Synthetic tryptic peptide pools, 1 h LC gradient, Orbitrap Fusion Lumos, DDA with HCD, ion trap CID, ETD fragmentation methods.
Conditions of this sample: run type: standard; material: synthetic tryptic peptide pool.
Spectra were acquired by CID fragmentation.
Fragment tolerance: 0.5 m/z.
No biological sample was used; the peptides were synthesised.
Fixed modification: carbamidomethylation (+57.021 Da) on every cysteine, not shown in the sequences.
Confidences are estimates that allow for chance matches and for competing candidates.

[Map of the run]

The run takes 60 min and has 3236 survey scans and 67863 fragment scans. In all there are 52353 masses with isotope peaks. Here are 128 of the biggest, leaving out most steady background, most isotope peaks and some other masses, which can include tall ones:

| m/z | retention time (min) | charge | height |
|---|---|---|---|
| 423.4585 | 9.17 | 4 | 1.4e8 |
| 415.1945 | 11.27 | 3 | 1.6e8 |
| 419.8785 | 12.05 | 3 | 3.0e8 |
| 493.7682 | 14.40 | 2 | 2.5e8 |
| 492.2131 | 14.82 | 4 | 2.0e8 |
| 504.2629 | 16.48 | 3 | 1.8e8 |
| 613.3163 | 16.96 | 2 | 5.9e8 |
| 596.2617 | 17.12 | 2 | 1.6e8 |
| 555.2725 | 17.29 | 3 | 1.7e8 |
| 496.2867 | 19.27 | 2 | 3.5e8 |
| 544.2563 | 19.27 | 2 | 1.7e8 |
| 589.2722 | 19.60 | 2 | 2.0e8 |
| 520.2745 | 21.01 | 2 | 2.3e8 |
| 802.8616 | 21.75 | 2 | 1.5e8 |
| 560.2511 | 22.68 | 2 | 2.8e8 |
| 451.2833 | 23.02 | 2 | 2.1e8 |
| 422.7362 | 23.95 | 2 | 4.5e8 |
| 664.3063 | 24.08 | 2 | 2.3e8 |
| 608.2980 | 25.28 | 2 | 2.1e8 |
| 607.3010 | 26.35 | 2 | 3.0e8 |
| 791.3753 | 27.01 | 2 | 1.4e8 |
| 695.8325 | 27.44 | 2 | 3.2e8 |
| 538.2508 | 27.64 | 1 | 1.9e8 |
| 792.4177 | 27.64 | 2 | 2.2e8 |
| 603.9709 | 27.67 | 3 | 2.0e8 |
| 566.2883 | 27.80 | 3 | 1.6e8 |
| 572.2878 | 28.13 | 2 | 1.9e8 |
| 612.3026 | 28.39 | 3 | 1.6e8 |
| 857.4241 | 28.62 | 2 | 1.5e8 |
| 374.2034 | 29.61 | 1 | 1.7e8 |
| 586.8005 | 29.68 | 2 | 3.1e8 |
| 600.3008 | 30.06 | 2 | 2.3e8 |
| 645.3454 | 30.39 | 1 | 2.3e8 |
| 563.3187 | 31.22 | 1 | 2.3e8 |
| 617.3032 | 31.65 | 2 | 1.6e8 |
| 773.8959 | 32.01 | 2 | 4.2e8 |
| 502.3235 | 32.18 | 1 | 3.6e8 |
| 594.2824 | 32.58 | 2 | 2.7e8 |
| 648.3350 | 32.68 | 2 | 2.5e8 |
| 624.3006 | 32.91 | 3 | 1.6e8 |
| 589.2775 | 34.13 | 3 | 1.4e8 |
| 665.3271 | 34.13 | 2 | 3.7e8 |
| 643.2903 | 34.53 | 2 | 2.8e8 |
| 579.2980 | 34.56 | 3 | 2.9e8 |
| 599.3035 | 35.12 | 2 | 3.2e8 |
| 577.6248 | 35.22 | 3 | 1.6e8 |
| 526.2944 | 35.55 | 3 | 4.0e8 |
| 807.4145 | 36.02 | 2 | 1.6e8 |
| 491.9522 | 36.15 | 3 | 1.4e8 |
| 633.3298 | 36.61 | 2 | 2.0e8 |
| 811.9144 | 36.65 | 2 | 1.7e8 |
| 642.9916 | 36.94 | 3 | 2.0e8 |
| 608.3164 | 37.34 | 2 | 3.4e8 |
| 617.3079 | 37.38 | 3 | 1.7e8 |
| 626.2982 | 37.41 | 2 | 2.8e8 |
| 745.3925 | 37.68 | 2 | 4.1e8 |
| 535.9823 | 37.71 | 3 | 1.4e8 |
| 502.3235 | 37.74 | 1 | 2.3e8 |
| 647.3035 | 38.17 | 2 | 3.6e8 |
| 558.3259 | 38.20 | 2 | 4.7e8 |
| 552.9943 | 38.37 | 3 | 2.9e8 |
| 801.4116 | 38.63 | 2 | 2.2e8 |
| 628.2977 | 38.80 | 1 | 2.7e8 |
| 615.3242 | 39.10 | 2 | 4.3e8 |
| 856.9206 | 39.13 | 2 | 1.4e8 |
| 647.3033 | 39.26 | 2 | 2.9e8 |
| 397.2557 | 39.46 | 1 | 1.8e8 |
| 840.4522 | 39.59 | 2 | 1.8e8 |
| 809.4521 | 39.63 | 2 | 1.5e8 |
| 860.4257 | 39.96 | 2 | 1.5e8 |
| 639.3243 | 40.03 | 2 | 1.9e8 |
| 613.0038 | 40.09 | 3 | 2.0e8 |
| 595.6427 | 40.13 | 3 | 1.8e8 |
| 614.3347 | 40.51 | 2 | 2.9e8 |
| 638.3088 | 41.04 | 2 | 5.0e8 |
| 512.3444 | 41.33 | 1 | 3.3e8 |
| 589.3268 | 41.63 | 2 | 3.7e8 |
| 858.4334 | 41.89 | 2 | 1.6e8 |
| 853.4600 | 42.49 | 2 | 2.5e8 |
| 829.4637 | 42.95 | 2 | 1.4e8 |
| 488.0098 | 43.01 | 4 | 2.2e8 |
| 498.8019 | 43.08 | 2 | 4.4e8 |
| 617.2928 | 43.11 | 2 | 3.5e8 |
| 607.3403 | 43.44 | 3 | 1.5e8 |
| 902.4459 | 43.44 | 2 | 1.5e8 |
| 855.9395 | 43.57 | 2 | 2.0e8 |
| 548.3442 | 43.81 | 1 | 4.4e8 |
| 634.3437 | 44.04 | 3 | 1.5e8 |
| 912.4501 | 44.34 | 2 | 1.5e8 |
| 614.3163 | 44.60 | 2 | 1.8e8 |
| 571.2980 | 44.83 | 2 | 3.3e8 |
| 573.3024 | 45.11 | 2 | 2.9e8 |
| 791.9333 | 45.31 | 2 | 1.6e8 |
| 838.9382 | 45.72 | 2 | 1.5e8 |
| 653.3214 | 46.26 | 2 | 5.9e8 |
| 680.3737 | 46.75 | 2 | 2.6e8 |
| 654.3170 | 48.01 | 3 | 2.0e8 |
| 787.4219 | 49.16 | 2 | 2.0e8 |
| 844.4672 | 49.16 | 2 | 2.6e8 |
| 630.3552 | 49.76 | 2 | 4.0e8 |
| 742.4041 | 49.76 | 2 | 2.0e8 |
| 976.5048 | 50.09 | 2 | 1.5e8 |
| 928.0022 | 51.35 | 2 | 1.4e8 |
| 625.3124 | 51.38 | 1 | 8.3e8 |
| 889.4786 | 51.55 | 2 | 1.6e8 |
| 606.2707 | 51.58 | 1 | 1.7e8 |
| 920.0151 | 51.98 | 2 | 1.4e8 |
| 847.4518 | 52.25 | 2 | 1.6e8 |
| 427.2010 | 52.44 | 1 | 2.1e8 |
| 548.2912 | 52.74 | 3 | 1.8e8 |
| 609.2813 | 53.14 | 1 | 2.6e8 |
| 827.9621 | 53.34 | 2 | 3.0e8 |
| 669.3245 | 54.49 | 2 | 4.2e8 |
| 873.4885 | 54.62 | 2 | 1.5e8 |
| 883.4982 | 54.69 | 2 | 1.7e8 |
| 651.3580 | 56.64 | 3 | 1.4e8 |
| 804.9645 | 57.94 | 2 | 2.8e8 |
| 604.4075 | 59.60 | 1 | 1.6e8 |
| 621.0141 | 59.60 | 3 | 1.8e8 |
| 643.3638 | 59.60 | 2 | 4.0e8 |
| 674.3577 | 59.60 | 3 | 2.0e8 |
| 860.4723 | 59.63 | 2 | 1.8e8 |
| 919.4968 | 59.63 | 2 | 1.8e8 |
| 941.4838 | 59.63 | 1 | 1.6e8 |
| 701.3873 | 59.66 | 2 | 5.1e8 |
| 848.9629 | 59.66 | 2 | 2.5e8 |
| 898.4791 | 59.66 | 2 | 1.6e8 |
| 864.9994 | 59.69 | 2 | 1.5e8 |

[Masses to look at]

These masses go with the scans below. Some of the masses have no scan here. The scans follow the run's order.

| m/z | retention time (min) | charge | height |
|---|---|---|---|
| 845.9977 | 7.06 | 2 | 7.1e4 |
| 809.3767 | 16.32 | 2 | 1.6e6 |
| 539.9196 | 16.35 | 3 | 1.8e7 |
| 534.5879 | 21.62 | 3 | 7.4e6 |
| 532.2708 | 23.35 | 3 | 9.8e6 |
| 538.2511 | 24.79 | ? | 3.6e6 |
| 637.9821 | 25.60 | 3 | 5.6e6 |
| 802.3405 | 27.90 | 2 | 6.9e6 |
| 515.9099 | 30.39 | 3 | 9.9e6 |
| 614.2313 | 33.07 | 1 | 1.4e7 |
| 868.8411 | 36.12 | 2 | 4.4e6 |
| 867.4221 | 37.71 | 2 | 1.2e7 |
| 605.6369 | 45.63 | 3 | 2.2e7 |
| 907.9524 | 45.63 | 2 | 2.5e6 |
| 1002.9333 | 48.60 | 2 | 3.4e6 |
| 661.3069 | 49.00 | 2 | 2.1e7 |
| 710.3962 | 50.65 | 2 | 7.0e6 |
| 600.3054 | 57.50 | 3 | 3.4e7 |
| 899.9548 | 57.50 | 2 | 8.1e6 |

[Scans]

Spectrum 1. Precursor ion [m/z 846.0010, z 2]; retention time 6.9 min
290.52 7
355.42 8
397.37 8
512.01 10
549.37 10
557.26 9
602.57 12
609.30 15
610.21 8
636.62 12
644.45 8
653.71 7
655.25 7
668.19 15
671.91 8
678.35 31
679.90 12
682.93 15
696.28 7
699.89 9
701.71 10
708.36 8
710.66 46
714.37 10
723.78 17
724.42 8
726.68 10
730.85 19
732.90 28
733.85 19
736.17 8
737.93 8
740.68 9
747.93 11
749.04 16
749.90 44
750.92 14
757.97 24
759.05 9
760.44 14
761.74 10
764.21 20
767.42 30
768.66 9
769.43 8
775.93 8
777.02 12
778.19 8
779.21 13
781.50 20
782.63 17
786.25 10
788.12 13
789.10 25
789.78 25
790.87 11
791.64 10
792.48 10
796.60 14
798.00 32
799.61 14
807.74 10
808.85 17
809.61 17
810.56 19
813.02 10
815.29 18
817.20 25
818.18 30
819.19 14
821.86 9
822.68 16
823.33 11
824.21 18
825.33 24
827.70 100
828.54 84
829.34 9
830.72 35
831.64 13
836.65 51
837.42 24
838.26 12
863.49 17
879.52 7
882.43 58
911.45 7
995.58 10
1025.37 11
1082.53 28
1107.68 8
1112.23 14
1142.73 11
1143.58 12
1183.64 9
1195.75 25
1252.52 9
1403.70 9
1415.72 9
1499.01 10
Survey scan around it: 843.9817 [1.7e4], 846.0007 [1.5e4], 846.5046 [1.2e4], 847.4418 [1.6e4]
Interpreted peaks: 549.37 [y4] | 678.35 [y5] | 825.33 [y6] | 882.43 [y7] | 1082.53 [y9] | 1195.75 [y10] | 655.25 [y11++] | 796.60 [y14++] | 609.30 [b6] | 696.28 [b7] | 1142.73 [b11] | 1403.70 [b13] | 355.42 [a4] | 995.58 [y8 or b10-H2O] | 836.65 [prec-H2O++]
Candidate: VLLGLLSLGFENFIR
Chance of being right: 99%
Runners-up: n/a

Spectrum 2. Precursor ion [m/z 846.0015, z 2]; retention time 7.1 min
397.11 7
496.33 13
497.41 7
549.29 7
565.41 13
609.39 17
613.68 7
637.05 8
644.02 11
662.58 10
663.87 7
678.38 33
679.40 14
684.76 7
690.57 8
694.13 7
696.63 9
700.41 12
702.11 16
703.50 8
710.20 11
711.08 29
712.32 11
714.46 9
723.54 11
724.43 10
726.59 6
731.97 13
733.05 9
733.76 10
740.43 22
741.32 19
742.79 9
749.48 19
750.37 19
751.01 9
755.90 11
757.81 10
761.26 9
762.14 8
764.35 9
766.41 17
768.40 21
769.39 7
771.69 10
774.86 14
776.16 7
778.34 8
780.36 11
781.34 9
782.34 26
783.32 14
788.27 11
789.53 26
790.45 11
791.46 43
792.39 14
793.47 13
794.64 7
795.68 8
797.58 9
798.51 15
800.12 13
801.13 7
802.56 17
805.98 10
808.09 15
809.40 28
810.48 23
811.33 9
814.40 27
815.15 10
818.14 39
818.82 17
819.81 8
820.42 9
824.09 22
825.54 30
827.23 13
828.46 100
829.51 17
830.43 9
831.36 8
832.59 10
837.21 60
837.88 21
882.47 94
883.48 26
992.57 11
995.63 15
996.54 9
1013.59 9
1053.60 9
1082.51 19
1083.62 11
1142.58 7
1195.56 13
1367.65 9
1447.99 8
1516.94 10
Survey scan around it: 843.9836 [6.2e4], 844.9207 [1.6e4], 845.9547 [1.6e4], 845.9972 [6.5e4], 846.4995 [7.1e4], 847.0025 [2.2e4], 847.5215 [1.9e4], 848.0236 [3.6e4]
Same precursor as scan 1 and at about the same time. The peaks in common include scan 1's b6, b11, y4, y5, y6, y7, y9 and y10.
Interpreted peaks: 549.29 [y4] | 678.38 [y5] | 825.54 [y6] | 882.47 [y7] | 1082.51 [y9] | 1195.56 [y10] | 496.33 [b5] | 609.39 [b6] | 1013.59 [b10] | 1142.58 [b11] | 1516.94 [b14] | 791.46 [b8-H2O] | 995.63 [b10-H2O or y8] | 837.21 [prec-H2O++] | 679.40 [y5 13C] | 792.39 [b8-H2O 13C] | 883.48 [y7 13C] | 1083.62 [y9 13C]
Candidate: VLLGLLSLGFENFIR
Chance of being right: 99%
Runners-up: n/a

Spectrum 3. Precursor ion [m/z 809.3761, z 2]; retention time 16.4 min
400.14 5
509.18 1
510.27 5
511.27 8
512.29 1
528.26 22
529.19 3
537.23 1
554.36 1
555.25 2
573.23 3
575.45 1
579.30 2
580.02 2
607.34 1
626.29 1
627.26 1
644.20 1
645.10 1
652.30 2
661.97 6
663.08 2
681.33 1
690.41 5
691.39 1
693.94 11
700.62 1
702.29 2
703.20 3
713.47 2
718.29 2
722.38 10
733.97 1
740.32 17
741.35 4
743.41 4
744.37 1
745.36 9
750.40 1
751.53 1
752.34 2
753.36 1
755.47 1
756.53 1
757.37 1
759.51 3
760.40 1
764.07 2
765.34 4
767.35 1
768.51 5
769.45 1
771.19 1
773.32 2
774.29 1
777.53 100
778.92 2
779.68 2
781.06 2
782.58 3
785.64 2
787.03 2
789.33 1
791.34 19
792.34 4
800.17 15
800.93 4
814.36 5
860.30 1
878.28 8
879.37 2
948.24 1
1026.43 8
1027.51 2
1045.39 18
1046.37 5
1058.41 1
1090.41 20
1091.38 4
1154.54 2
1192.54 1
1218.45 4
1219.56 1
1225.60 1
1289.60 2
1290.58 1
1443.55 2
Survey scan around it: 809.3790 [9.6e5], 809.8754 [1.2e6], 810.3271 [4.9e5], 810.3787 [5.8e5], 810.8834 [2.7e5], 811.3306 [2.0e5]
Interpreted peaks: 400.14 [y4] | 528.26 [y5] | 740.32 [y7] | 1045.39 [y10] | 693.94 [y13++] | 573.23 [b6] | 878.28 [b9] | 1090.41 [b11] | 1218.45 [b12] | 510.27 [y5-H2O] | 511.27 [y5-NH3] | 555.25 [b6-H2O] | 800.17 [prec-H2O++] | 512.29 [y5-NH3 13C] | 529.19 [y5 13C] | 741.35 [y7 13C] | 879.37 [b9 13C] | 1046.37 [y10 13C] | 1091.38 [b11 13C] | 1219.56 [b12 13C]
Candidate: SSGPPM(+15.99)PHAPDQPGAR
Chance of being right: 99%
Runners-up: n/a

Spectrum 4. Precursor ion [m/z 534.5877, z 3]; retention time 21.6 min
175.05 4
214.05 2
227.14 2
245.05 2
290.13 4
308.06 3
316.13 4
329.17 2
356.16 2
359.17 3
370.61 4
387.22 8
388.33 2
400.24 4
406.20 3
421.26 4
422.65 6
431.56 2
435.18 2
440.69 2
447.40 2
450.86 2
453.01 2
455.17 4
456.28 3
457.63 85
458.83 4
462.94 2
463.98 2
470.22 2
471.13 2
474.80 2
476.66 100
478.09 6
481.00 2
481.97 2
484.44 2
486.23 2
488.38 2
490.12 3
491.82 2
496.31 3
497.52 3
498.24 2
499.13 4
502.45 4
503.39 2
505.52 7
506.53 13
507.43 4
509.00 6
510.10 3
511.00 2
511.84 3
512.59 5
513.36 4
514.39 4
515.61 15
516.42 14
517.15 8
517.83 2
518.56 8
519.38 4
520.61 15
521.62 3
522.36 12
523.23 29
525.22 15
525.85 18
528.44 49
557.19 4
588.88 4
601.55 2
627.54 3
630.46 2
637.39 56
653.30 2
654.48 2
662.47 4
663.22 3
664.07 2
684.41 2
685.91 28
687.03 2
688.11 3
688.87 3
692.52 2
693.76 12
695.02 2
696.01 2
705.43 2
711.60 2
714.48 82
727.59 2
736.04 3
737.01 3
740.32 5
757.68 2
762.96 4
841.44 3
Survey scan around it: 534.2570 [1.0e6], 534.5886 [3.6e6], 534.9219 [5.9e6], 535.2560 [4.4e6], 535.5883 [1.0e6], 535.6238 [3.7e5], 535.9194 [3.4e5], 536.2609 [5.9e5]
Relative to scan 3, the neutral mass is about 16.00 Da lighter. Recurring here: that scan's y4, y5 and y7. Shifted by that mass, divided by the ion's charge: that scan's b6 to 557.19, y13++ to 685.91.
Interpreted peaks: 400.24 [y4] | 528.44 [y5] | 740.32 [y7] | 523.23 [y10++] | 637.39 [y12++] | 685.91 [y13++] | 457.63 [y13+++] | 476.66 [y14+++] | 557.19 [b6] | 387.22 [b8-H2O++ or y11-H2O+++] | 714.48 [y14++ or b15++]
Candidate: SSGPPMPHAPDQPGAR
Chance of being right: 99%
Runners-up: n/a

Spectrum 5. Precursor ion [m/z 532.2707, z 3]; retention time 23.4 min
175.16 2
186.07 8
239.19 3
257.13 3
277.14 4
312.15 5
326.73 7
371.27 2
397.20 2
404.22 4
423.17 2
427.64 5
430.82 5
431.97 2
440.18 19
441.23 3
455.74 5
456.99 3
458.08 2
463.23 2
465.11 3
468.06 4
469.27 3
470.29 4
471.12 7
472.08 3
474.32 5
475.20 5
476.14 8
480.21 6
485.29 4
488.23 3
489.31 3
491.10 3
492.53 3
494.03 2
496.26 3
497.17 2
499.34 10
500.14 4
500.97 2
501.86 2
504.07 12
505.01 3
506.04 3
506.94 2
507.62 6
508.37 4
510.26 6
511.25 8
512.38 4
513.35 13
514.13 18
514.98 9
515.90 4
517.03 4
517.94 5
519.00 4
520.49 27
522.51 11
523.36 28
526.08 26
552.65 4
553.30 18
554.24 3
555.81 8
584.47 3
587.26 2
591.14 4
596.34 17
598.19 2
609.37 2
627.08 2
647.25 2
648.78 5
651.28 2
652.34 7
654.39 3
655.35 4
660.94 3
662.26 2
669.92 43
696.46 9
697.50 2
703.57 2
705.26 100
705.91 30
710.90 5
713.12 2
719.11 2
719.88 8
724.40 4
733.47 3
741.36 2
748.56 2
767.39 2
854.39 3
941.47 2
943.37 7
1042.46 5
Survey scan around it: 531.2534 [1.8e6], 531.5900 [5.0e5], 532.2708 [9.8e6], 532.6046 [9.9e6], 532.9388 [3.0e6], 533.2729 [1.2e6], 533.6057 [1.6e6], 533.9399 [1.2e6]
Interpreted peaks: 175.16 [y1] | 312.15 [y2] | 440.18 [y3] | 553.30 [y4] | 652.34 [y5] | 767.39 [y6] | 854.39 [y7] | 941.47 [y8] | 596.34 [y10++] | 669.92 [y11++] | 705.26 [y12++] | 186.07 [b2] | 257.13 [b3] | 404.22 [b4] | 741.36 [b7] | 943.37 [b9] | 1042.46 [b10] | 696.46 [y12-H2O++] | 513.35 [y13+++ or b10-NH3++] | 441.23 [y3 13C] | 554.24 [y4 13C]
Candidate: GKAFSYSSDVIQHR
Chance of being right: 99%
Runners-up: n/a

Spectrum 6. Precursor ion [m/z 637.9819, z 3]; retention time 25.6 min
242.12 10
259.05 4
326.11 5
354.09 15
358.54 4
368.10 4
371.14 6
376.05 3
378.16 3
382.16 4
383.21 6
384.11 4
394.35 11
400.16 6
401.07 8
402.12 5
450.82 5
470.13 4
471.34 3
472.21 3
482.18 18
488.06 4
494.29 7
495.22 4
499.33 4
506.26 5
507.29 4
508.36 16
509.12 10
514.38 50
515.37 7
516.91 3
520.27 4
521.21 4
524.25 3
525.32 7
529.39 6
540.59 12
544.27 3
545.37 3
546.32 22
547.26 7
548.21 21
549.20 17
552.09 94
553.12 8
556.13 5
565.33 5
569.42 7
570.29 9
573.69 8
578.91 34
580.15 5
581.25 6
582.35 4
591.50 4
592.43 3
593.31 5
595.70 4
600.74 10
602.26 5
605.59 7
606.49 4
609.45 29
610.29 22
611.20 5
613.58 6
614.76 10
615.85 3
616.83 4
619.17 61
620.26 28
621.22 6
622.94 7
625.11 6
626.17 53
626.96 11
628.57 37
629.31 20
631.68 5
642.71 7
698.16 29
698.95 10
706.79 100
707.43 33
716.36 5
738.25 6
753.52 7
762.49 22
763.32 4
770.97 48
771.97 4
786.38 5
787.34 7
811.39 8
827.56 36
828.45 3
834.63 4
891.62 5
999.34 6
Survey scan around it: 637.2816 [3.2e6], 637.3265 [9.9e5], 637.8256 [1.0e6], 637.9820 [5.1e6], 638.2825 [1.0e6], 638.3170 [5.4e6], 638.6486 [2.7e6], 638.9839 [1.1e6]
Interpreted peaks: 569.42 [y4] | 716.36 [y5] | 787.34 [y6] | 394.35 [y6++] | 578.91 [y9++] | 706.79 [y11++] | 770.97 [y12++] | 514.38 [y12+++] | 827.56 [y13++] | 552.09 [y13+++] | 259.05 [b2] | 354.09 [b3-H2O] | 482.18 [b4-H2O]
Candidate: EELQQQQQLAFQEHR
Chance of being right: 99%
Runners-up: n/a

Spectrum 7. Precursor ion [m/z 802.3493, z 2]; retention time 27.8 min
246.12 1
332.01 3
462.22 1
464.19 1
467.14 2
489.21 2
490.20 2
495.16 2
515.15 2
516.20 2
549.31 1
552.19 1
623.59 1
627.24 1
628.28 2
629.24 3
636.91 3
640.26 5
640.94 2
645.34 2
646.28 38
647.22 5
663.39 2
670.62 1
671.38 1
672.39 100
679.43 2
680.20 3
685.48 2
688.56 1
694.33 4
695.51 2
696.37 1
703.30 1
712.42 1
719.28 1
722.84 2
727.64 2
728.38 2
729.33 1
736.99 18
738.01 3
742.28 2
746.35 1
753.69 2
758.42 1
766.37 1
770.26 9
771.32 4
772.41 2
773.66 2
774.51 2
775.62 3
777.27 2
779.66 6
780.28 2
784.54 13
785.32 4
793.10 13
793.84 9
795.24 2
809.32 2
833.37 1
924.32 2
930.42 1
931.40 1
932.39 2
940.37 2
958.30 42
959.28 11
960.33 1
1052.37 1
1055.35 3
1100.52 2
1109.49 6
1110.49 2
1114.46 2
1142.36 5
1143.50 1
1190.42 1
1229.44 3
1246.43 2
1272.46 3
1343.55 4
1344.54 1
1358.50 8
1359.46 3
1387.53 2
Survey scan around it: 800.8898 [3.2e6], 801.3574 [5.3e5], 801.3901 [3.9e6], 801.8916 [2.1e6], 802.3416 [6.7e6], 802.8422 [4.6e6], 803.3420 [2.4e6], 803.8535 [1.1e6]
Interpreted peaks: 646.28 [y6] | 1109.49 [y10] | 1272.46 [y11] | 636.91 [y11++] | 694.33 [y12++] | 332.01 [b3] | 680.20 [b6] | 795.24 [b7] | 958.30 [b8] | 1055.35 [b9] | 1142.36 [b10] | 1229.44 [b11] | 1358.50 [b12] | 736.99 [b13++] | 629.24 [y6-NH3] | 777.27 [b7-H2O] | 1114.46 [a10] | 793.10 [prec-H2O++] | 647.22 [y6 13C] | 959.28 [b8 13C] | 1110.49 [y10 13C] | 1143.50 [b10 13C] | 1359.46 [b12 13C]
Candidate: SEDYGKDYPSSENL
Chance of being right: 90%
Runners-up: n/a

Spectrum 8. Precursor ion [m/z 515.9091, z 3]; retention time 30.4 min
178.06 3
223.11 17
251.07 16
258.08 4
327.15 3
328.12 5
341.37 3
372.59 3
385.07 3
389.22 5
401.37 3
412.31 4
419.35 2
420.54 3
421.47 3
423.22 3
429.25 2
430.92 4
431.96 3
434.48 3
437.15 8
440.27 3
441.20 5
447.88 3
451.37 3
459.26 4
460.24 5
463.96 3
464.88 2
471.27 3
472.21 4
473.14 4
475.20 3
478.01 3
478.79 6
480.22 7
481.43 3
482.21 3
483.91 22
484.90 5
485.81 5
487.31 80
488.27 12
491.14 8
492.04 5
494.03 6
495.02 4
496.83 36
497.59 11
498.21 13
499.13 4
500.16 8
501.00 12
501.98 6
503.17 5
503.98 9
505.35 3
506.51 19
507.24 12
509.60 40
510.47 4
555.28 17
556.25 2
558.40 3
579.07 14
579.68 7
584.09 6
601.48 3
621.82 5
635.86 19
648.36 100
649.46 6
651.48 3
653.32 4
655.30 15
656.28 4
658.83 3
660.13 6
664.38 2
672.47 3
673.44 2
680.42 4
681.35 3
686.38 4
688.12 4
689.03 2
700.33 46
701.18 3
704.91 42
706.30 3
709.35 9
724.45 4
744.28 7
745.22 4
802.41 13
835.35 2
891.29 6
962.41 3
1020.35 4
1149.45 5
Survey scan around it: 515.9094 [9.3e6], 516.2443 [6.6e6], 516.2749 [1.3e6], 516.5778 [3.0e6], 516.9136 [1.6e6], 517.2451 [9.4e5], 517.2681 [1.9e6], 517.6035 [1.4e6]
Interpreted peaks: 389.22 [y3] | 655.30 [y5] | 802.41 [y6] | 962.41 [y7] | 555.28 [y8++] | 648.36 [y10++] | 704.91 [y11++] | 251.07 [b2] | 744.28 [b6] | 891.29 [b7] | 579.07 [b9++] | 635.86 [b10++] | 700.33 [b11++] | 500.16 [y4-H2O] | 223.11 [a2] | 656.28 [y5 13C] | 745.22 [b6 13C]
Candidate: HIGEFCFHEIEK
Chance of being right: 99%
Runners-up: n/a

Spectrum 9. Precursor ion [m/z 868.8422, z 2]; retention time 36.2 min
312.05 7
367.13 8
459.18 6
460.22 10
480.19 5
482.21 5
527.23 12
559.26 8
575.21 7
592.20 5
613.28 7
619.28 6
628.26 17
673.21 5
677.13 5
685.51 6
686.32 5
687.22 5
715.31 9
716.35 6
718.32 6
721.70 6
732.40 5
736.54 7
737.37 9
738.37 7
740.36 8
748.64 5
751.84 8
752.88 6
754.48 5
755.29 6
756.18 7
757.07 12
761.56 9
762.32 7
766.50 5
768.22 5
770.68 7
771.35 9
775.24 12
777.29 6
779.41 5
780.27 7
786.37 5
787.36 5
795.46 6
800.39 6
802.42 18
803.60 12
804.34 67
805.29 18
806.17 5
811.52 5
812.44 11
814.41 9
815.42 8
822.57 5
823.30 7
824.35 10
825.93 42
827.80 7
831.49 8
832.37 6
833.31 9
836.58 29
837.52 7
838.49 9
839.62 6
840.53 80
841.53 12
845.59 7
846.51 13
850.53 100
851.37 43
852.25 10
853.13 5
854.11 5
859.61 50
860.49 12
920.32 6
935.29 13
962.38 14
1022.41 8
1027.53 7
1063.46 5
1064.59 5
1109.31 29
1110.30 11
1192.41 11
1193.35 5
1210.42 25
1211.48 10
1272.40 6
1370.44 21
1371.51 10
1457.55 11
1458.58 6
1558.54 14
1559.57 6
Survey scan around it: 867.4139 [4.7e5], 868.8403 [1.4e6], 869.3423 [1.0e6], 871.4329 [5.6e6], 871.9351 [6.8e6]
Interpreted peaks: 367.13 [y3] | 527.23 [y4] | 628.26 [y5] | 775.24 [y6] | 935.29 [y7] | 1022.41 [y8] | 1272.40 [y10] | 718.32 [y11++] | 715.31 [b6] | 802.42 [b7] | 962.38 [b8] | 1109.31 [b9] | 1210.42 [b10] | 1370.44 [b11] | 1457.55 [b12] | 1558.54 [b13] | 1192.41 [b10-H2O] | 687.22 [a6] | 859.61 [prec-H2O++] | 1110.30 [b9 13C] | 1193.35 [b10-H2O 13C] | 1211.48 [b10 13C] | 1371.51 [b11 13C] | 1458.58 [b12 13C] | 1559.57 [b13 13C]
Candidate: DSVYHLSCFTCSTC
Chance of being right: 99%
Runners-up: n/a

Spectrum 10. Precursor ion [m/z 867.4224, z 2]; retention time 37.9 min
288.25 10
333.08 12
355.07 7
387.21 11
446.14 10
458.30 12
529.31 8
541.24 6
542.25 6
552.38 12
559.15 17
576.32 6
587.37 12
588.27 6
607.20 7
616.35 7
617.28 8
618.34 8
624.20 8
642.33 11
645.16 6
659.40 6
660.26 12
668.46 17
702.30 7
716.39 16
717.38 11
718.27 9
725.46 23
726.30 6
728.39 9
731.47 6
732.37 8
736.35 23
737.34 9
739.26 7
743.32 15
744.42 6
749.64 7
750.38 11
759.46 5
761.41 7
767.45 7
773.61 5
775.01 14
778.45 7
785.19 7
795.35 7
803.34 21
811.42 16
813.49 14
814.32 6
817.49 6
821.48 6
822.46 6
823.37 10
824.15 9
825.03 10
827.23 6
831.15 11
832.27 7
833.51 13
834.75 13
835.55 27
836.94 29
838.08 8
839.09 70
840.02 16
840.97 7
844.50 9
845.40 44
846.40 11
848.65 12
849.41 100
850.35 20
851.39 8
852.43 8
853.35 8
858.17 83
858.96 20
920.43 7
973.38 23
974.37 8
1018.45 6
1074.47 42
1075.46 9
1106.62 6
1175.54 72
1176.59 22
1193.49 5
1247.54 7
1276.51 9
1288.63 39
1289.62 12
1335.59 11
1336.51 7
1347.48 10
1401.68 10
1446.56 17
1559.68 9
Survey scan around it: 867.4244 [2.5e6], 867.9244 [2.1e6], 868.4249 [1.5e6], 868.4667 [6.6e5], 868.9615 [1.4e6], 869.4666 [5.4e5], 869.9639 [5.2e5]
Interpreted peaks: 288.25 [y2] | 387.21 [y3] | 458.30 [y4] | 587.37 [y5] | 716.39 [y6] | 845.40 [y7] | 973.38 [y8] | 1074.47 [y9] | 1175.54 [y10] | 1288.63 [y11] | 1401.68 [y12] | 333.08 [b3] | 446.14 [b4] | 559.15 [b5] | 660.26 [b6] | 761.41 [b7] | 1018.45 [b9] | 1276.51 [b11] | 1347.48 [b12] | 1446.56 [b13] | 1559.68 [b14] | 541.24 [b5-H2O] | 642.33 [b6-H2O] | 743.32 [b7-H2O] | 858.17 [prec-H2O++] | 744.42 [b7-H2O 13C] | 846.40 [y7 13C] | 974.37 [y8 13C] | 1075.46 [y9 13C] | 1176.59 [y10 13C] | 1289.62 [y11 13C]
Candidate: DGCILTTQEEEAVIR
Chance of being right: 99%
Runners-up: n/a

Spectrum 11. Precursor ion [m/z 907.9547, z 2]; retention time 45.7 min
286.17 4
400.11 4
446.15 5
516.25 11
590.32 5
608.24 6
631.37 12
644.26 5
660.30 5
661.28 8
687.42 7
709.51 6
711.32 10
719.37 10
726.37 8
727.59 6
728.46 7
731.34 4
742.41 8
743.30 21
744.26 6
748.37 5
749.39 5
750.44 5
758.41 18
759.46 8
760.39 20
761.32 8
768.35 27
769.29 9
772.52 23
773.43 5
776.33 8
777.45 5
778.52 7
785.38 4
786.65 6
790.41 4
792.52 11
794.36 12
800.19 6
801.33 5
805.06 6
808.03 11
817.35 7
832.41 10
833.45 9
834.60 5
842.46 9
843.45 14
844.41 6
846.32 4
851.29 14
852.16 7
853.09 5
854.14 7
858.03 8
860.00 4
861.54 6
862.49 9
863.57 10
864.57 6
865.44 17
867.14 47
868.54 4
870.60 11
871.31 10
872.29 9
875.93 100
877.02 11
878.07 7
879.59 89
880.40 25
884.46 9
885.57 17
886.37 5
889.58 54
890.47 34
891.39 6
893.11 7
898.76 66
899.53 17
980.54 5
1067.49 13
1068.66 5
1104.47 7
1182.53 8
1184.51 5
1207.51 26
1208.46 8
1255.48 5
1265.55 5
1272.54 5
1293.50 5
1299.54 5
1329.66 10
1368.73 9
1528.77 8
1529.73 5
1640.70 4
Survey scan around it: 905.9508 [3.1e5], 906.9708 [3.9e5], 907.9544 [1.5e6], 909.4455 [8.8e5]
Interpreted peaks: 516.25 [y4] | 631.37 [y5] | 768.35 [y6] | 980.54 [y8] | 1067.49 [y9] | 1182.53 [y10] | 1329.66 [y11] | 758.41 [y13++] | 808.03 [y14++] | 843.45 [y15++] | 748.37 [b7] | 1184.51 [b11] | 1299.54 [b12] | 1640.70 [b15] | 817.35 [b8-H2O] | 898.76 [prec-H2O++] | 769.29 [y6 13C] | 1068.66 [y9 13C]
Candidate: EAVSVM(+15.99)DSLVHDILDR
Chance of being right: 99%
Runners-up: n/a

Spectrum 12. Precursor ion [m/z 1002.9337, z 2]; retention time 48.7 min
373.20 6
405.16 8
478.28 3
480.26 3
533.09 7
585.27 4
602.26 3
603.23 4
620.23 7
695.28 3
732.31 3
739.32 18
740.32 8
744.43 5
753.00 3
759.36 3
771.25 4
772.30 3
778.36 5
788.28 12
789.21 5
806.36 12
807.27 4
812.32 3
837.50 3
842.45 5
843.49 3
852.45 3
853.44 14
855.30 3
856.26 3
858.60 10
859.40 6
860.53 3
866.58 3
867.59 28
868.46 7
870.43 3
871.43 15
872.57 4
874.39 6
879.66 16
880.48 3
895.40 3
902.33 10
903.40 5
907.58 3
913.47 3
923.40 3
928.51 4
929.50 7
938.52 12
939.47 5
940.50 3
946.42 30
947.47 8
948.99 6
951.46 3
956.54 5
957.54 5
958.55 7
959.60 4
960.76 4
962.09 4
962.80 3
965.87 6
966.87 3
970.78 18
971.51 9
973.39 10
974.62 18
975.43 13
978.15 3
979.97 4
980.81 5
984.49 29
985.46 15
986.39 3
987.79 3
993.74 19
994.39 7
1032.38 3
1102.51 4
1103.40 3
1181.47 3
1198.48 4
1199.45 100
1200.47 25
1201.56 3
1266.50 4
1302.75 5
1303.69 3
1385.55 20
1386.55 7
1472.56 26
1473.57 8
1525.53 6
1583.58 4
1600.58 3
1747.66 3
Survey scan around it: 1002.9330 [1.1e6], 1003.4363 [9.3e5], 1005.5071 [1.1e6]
Interpreted peaks: 480.26 [y3] | 739.32 [y6] | 902.33 [y7] | 973.39 [y8] | 1102.51 [y9] | 1199.45 [y10] | 1385.55 [y11] | 1472.56 [y12] | 1600.58 [y13] | 1747.66 [y14] | 874.39 [y14++] | 405.16 [b3] | 533.09 [b4] | 620.23 [b5] | 806.36 [b6] | 1032.38 [b8] | 1266.50 [b10] | 1525.53 [b13] | 1181.47 [y10-H2O] | 1583.58 [y13-NH3] | 602.26 [b5-H2O] | 603.23 [b5-NH3] | 788.28 [b6-H2O] | 778.36 [a6] | 993.74 [prec-H2O++] | 740.32 [y6 13C] | 807.27 [b6 13C] | 1200.47 [y10 13C] | 1386.55 [y11 13C] | 1473.57 [y12 13C]
Candidate: CPFQSWPEAYGSDFWK
Chance of being right: 99%
Runners-up: n/a

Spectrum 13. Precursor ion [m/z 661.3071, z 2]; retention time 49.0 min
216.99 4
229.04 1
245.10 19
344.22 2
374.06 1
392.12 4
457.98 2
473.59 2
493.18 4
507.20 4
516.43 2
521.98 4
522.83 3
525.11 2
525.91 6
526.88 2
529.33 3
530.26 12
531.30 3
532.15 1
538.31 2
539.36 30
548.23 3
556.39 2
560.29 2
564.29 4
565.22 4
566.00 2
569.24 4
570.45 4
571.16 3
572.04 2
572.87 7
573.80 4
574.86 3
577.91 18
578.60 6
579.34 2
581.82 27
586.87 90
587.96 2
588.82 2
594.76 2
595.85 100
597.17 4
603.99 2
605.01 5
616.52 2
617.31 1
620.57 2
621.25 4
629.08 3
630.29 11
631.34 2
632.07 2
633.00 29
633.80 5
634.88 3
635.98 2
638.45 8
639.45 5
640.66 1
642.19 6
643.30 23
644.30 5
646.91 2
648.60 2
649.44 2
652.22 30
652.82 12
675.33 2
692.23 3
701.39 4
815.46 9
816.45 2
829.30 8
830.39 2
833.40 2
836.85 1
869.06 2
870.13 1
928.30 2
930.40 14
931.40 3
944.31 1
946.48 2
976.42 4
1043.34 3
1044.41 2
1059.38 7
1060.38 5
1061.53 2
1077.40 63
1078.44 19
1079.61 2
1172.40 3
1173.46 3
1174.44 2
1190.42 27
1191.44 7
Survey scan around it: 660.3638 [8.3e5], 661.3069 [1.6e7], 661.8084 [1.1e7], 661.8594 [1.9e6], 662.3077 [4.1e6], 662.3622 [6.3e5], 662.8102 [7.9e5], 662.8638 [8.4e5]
Interpreted peaks: 493.18 [y4] | 630.29 [y5] | 701.39 [y6] | 815.46 [y7] | 930.40 [y8] | 392.12 [b3] | 507.20 [b4] | 621.25 [b5] | 692.23 [b6] | 829.30 [b7] | 976.42 [b8] | 1190.42 [b10] | 595.85 [b10++] | 1172.40 [b10-H2O] | 586.87 [b10-H2O++] | 216.99 [a2] | 245.10 [y2 or b2] | 530.26 [y9-H2O++ or b9-H2O++] | 539.36 [y9++ or b9++] | 1077.40 [y9 or b9] | 652.22 [prec-H2O++] | 631.34 [y5 13C] | 816.45 [y7 13C] | 830.39 [b7 13C] | 931.40 [y8 13C] | 1191.44 [b10 13C]
Candidate: DEFDNAHFTLL
Chance of being right: 99%
Runners-up: n/a

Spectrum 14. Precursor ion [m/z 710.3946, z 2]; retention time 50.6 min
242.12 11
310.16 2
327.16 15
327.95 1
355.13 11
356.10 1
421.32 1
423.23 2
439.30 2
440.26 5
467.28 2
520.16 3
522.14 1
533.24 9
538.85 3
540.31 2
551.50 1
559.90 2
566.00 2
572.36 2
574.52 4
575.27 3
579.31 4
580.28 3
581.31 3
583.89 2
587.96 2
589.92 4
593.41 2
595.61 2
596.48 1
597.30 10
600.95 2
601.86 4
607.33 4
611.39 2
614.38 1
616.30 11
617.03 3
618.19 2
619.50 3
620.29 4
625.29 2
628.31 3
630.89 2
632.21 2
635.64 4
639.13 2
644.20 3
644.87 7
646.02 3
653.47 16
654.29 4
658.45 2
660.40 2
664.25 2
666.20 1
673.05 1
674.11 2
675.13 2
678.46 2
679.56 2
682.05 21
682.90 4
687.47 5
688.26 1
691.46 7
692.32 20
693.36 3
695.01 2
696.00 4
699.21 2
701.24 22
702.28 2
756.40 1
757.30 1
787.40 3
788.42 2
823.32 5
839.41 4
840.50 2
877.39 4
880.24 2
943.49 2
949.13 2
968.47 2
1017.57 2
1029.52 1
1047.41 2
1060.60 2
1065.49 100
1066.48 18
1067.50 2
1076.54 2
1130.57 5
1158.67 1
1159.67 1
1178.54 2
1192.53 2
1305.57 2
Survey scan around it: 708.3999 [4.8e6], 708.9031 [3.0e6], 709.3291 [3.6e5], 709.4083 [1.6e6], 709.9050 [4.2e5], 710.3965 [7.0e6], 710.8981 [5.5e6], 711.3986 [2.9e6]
Interpreted peaks: 597.30 [y6] | 839.41 [y8] | 1065.49 [y10] | 533.24 [y10++] | 589.92 [y11++] | 242.12 [b3] | 355.13 [b4] | 581.31 [b6] | 823.32 [b8] | 1017.57 [b10] | 1130.57 [b11] | 579.31 [y6-H2O] | 1047.41 [y10-H2O] | 327.16 [a4] | 616.30 [b12++ or y12-H2O++] | 692.32 [b7-H2O or y7-H2O] | 701.24 [prec-H2O++] | 356.10 [b4 13C] | 840.50 [y8 13C] | 1066.48 [y10 13C]
Candidate: IGAIPEEIGHLTGL
Chance of being right: 99%
Runners-up: n/a

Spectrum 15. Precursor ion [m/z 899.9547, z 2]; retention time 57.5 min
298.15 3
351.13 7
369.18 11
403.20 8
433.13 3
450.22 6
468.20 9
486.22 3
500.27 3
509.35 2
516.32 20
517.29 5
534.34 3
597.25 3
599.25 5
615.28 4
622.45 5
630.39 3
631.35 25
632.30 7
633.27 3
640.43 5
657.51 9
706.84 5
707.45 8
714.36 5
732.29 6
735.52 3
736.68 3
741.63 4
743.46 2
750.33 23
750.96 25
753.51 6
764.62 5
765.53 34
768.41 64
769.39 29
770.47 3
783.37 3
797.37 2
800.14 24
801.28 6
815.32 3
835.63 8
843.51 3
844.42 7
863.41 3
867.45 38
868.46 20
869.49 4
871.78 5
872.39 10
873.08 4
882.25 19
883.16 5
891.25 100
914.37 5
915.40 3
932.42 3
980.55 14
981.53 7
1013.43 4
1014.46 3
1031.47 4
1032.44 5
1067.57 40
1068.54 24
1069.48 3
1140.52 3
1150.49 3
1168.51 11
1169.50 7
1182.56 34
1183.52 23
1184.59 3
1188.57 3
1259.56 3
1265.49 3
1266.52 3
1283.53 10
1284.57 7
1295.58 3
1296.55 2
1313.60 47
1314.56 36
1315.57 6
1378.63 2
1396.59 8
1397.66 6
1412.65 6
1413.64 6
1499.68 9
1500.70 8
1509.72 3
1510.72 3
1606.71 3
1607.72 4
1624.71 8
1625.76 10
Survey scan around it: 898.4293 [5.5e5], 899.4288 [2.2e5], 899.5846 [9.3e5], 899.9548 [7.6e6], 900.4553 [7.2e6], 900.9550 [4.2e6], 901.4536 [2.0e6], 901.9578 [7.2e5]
Relative to scan 11, this peptide measures about 16.00 Da lighter. The peaks in common include scan 11's y4, y5, y6, y8, y9 and y10. Shifted by that mass: that scan's b7 to 732.29, b11 to 1168.51, b12 to 1283.53, b15 to 1624.71, y11 to 1313.60.
Interpreted peaks: 403.20 [y3] | 516.32 [y4] | 631.35 [y5] | 768.41 [y6] | 867.45 [y7] | 980.55 [y8] | 1067.57 [y9] | 534.34 [y9++] | 1182.56 [y10] | 1313.60 [y11] | 657.51 [y11++] | 1412.65 [y12] | 706.84 [y12++] | 1499.68 [y13] | 800.14 [y14++] | 835.63 [y15++] | 486.22 [b5] | 732.29 [b7] | 932.42 [b9] | 1031.47 [b10] | 1168.51 [b11] | 1283.53 [b12] | 1396.59 [b13] | 1509.72 [b14] | 1624.71 [b15] | 1295.58 [y11-H2O] | 369.18 [b4-H2O] | 468.20 [b5-H2O] | 599.25 [b6-H2O] | 714.36 [b7-H2O] | 914.37 [b9-H2O] | 1013.43 [b10-H2O] | 1150.49 [b11-H2O] | 1265.49 [b12-H2O] | 1378.63 [b13-H2O] | 1606.71 [b15-H2O] | 1140.52 [a11] | 750.33 [y6-H2O or y13++] | 891.25 [prec-H2O++] | 517.29 [y4 13C] | 632.30 [y5 13C] | 769.39 [y6 13C] | 868.46 [y7 13C] | 915.40 [b9-H2O 13C] | 981.53 [y8 13C] | 1068.54 [y9 13C] | 1169.50 [b11 13C] | 1183.52 [y10 13C] | 1266.52 [b12-H2O 13C] | 1284.57 [b12 13C] | 1314.56 [y11 13C] | 1397.66 [b13 13C] | 1413.64 [y12 13C] | 1500.70 [y13 13C] | 1510.72 [b14 13C]
Candidate: EAVSVMDSLVHDILDR
Chance of being right: 99%
Runners-up: n/a

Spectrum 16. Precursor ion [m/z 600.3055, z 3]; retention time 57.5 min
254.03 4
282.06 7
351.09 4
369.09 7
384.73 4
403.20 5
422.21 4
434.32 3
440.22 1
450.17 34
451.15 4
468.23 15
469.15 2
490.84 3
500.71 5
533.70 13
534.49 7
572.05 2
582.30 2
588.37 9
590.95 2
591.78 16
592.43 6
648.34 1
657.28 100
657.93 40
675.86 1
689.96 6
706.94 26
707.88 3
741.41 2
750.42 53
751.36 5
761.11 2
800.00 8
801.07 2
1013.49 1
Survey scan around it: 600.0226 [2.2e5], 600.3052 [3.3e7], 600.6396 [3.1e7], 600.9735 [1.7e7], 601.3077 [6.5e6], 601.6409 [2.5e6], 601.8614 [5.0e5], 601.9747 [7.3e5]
Same neutral mass as scan 15, at another charge and at about the same time. The peaks in common include scan 15's y3, y11++, y12++ and y14++.
Interpreted peaks: 403.20 [y3] | 384.73 [y6++] | 434.32 [y7++] | 490.84 [y8++] | 591.78 [y10++] | 657.28 [y11++] | 706.94 [y12++] | 750.42 [y13++] | 500.71 [y13+++] | 800.00 [y14++] | 533.70 [y14+++] | 282.06 [b3-H2O] | 369.09 [b4-H2O] | 468.23 [b5-H2O] | 689.96 [b13-H2O++] | 469.15 [b5-H2O 13C]
Candidate: EAVSVMDSLVHDILDR
Chance of being right: 99%
Runners-up: n/a

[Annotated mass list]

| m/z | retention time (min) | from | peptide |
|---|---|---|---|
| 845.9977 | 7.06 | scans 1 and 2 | VLLGLLSLGFENFIR |
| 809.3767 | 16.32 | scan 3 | SSGPPM(+15.99)PHAPDQPGAR |
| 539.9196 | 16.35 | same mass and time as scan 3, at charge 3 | SSGPPM(+15.99)PHAPDQPGAR |
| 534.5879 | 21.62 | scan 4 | SSGPPMPHAPDQPGAR |
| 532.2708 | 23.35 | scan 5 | GKAFSYSSDVIQHR |
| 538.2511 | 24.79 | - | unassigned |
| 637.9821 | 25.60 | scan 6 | EELQQQQQLAFQEHR |
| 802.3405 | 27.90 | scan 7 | SEDYGKDYPSSENL |
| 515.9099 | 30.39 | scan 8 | HIGEFCFHEIEK |
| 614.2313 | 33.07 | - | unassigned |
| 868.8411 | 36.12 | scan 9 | DSVYHLSCFTCSTC |
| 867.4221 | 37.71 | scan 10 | DGCILTTQEEEAVIR |
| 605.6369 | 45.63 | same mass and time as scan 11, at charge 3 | EAVSVM(+15.99)DSLVHDILDR |
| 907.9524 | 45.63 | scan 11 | EAVSVM(+15.99)DSLVHDILDR |
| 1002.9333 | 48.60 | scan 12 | CPFQSWPEAYGSDFWK |
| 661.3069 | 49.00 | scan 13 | DEFDNAHFTLL |
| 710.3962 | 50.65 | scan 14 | IGAIPEEIGHLTGL |
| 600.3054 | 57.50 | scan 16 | EAVSVMDSLVHDILDR |
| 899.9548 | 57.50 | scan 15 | EAVSVMDSLVHDILDR |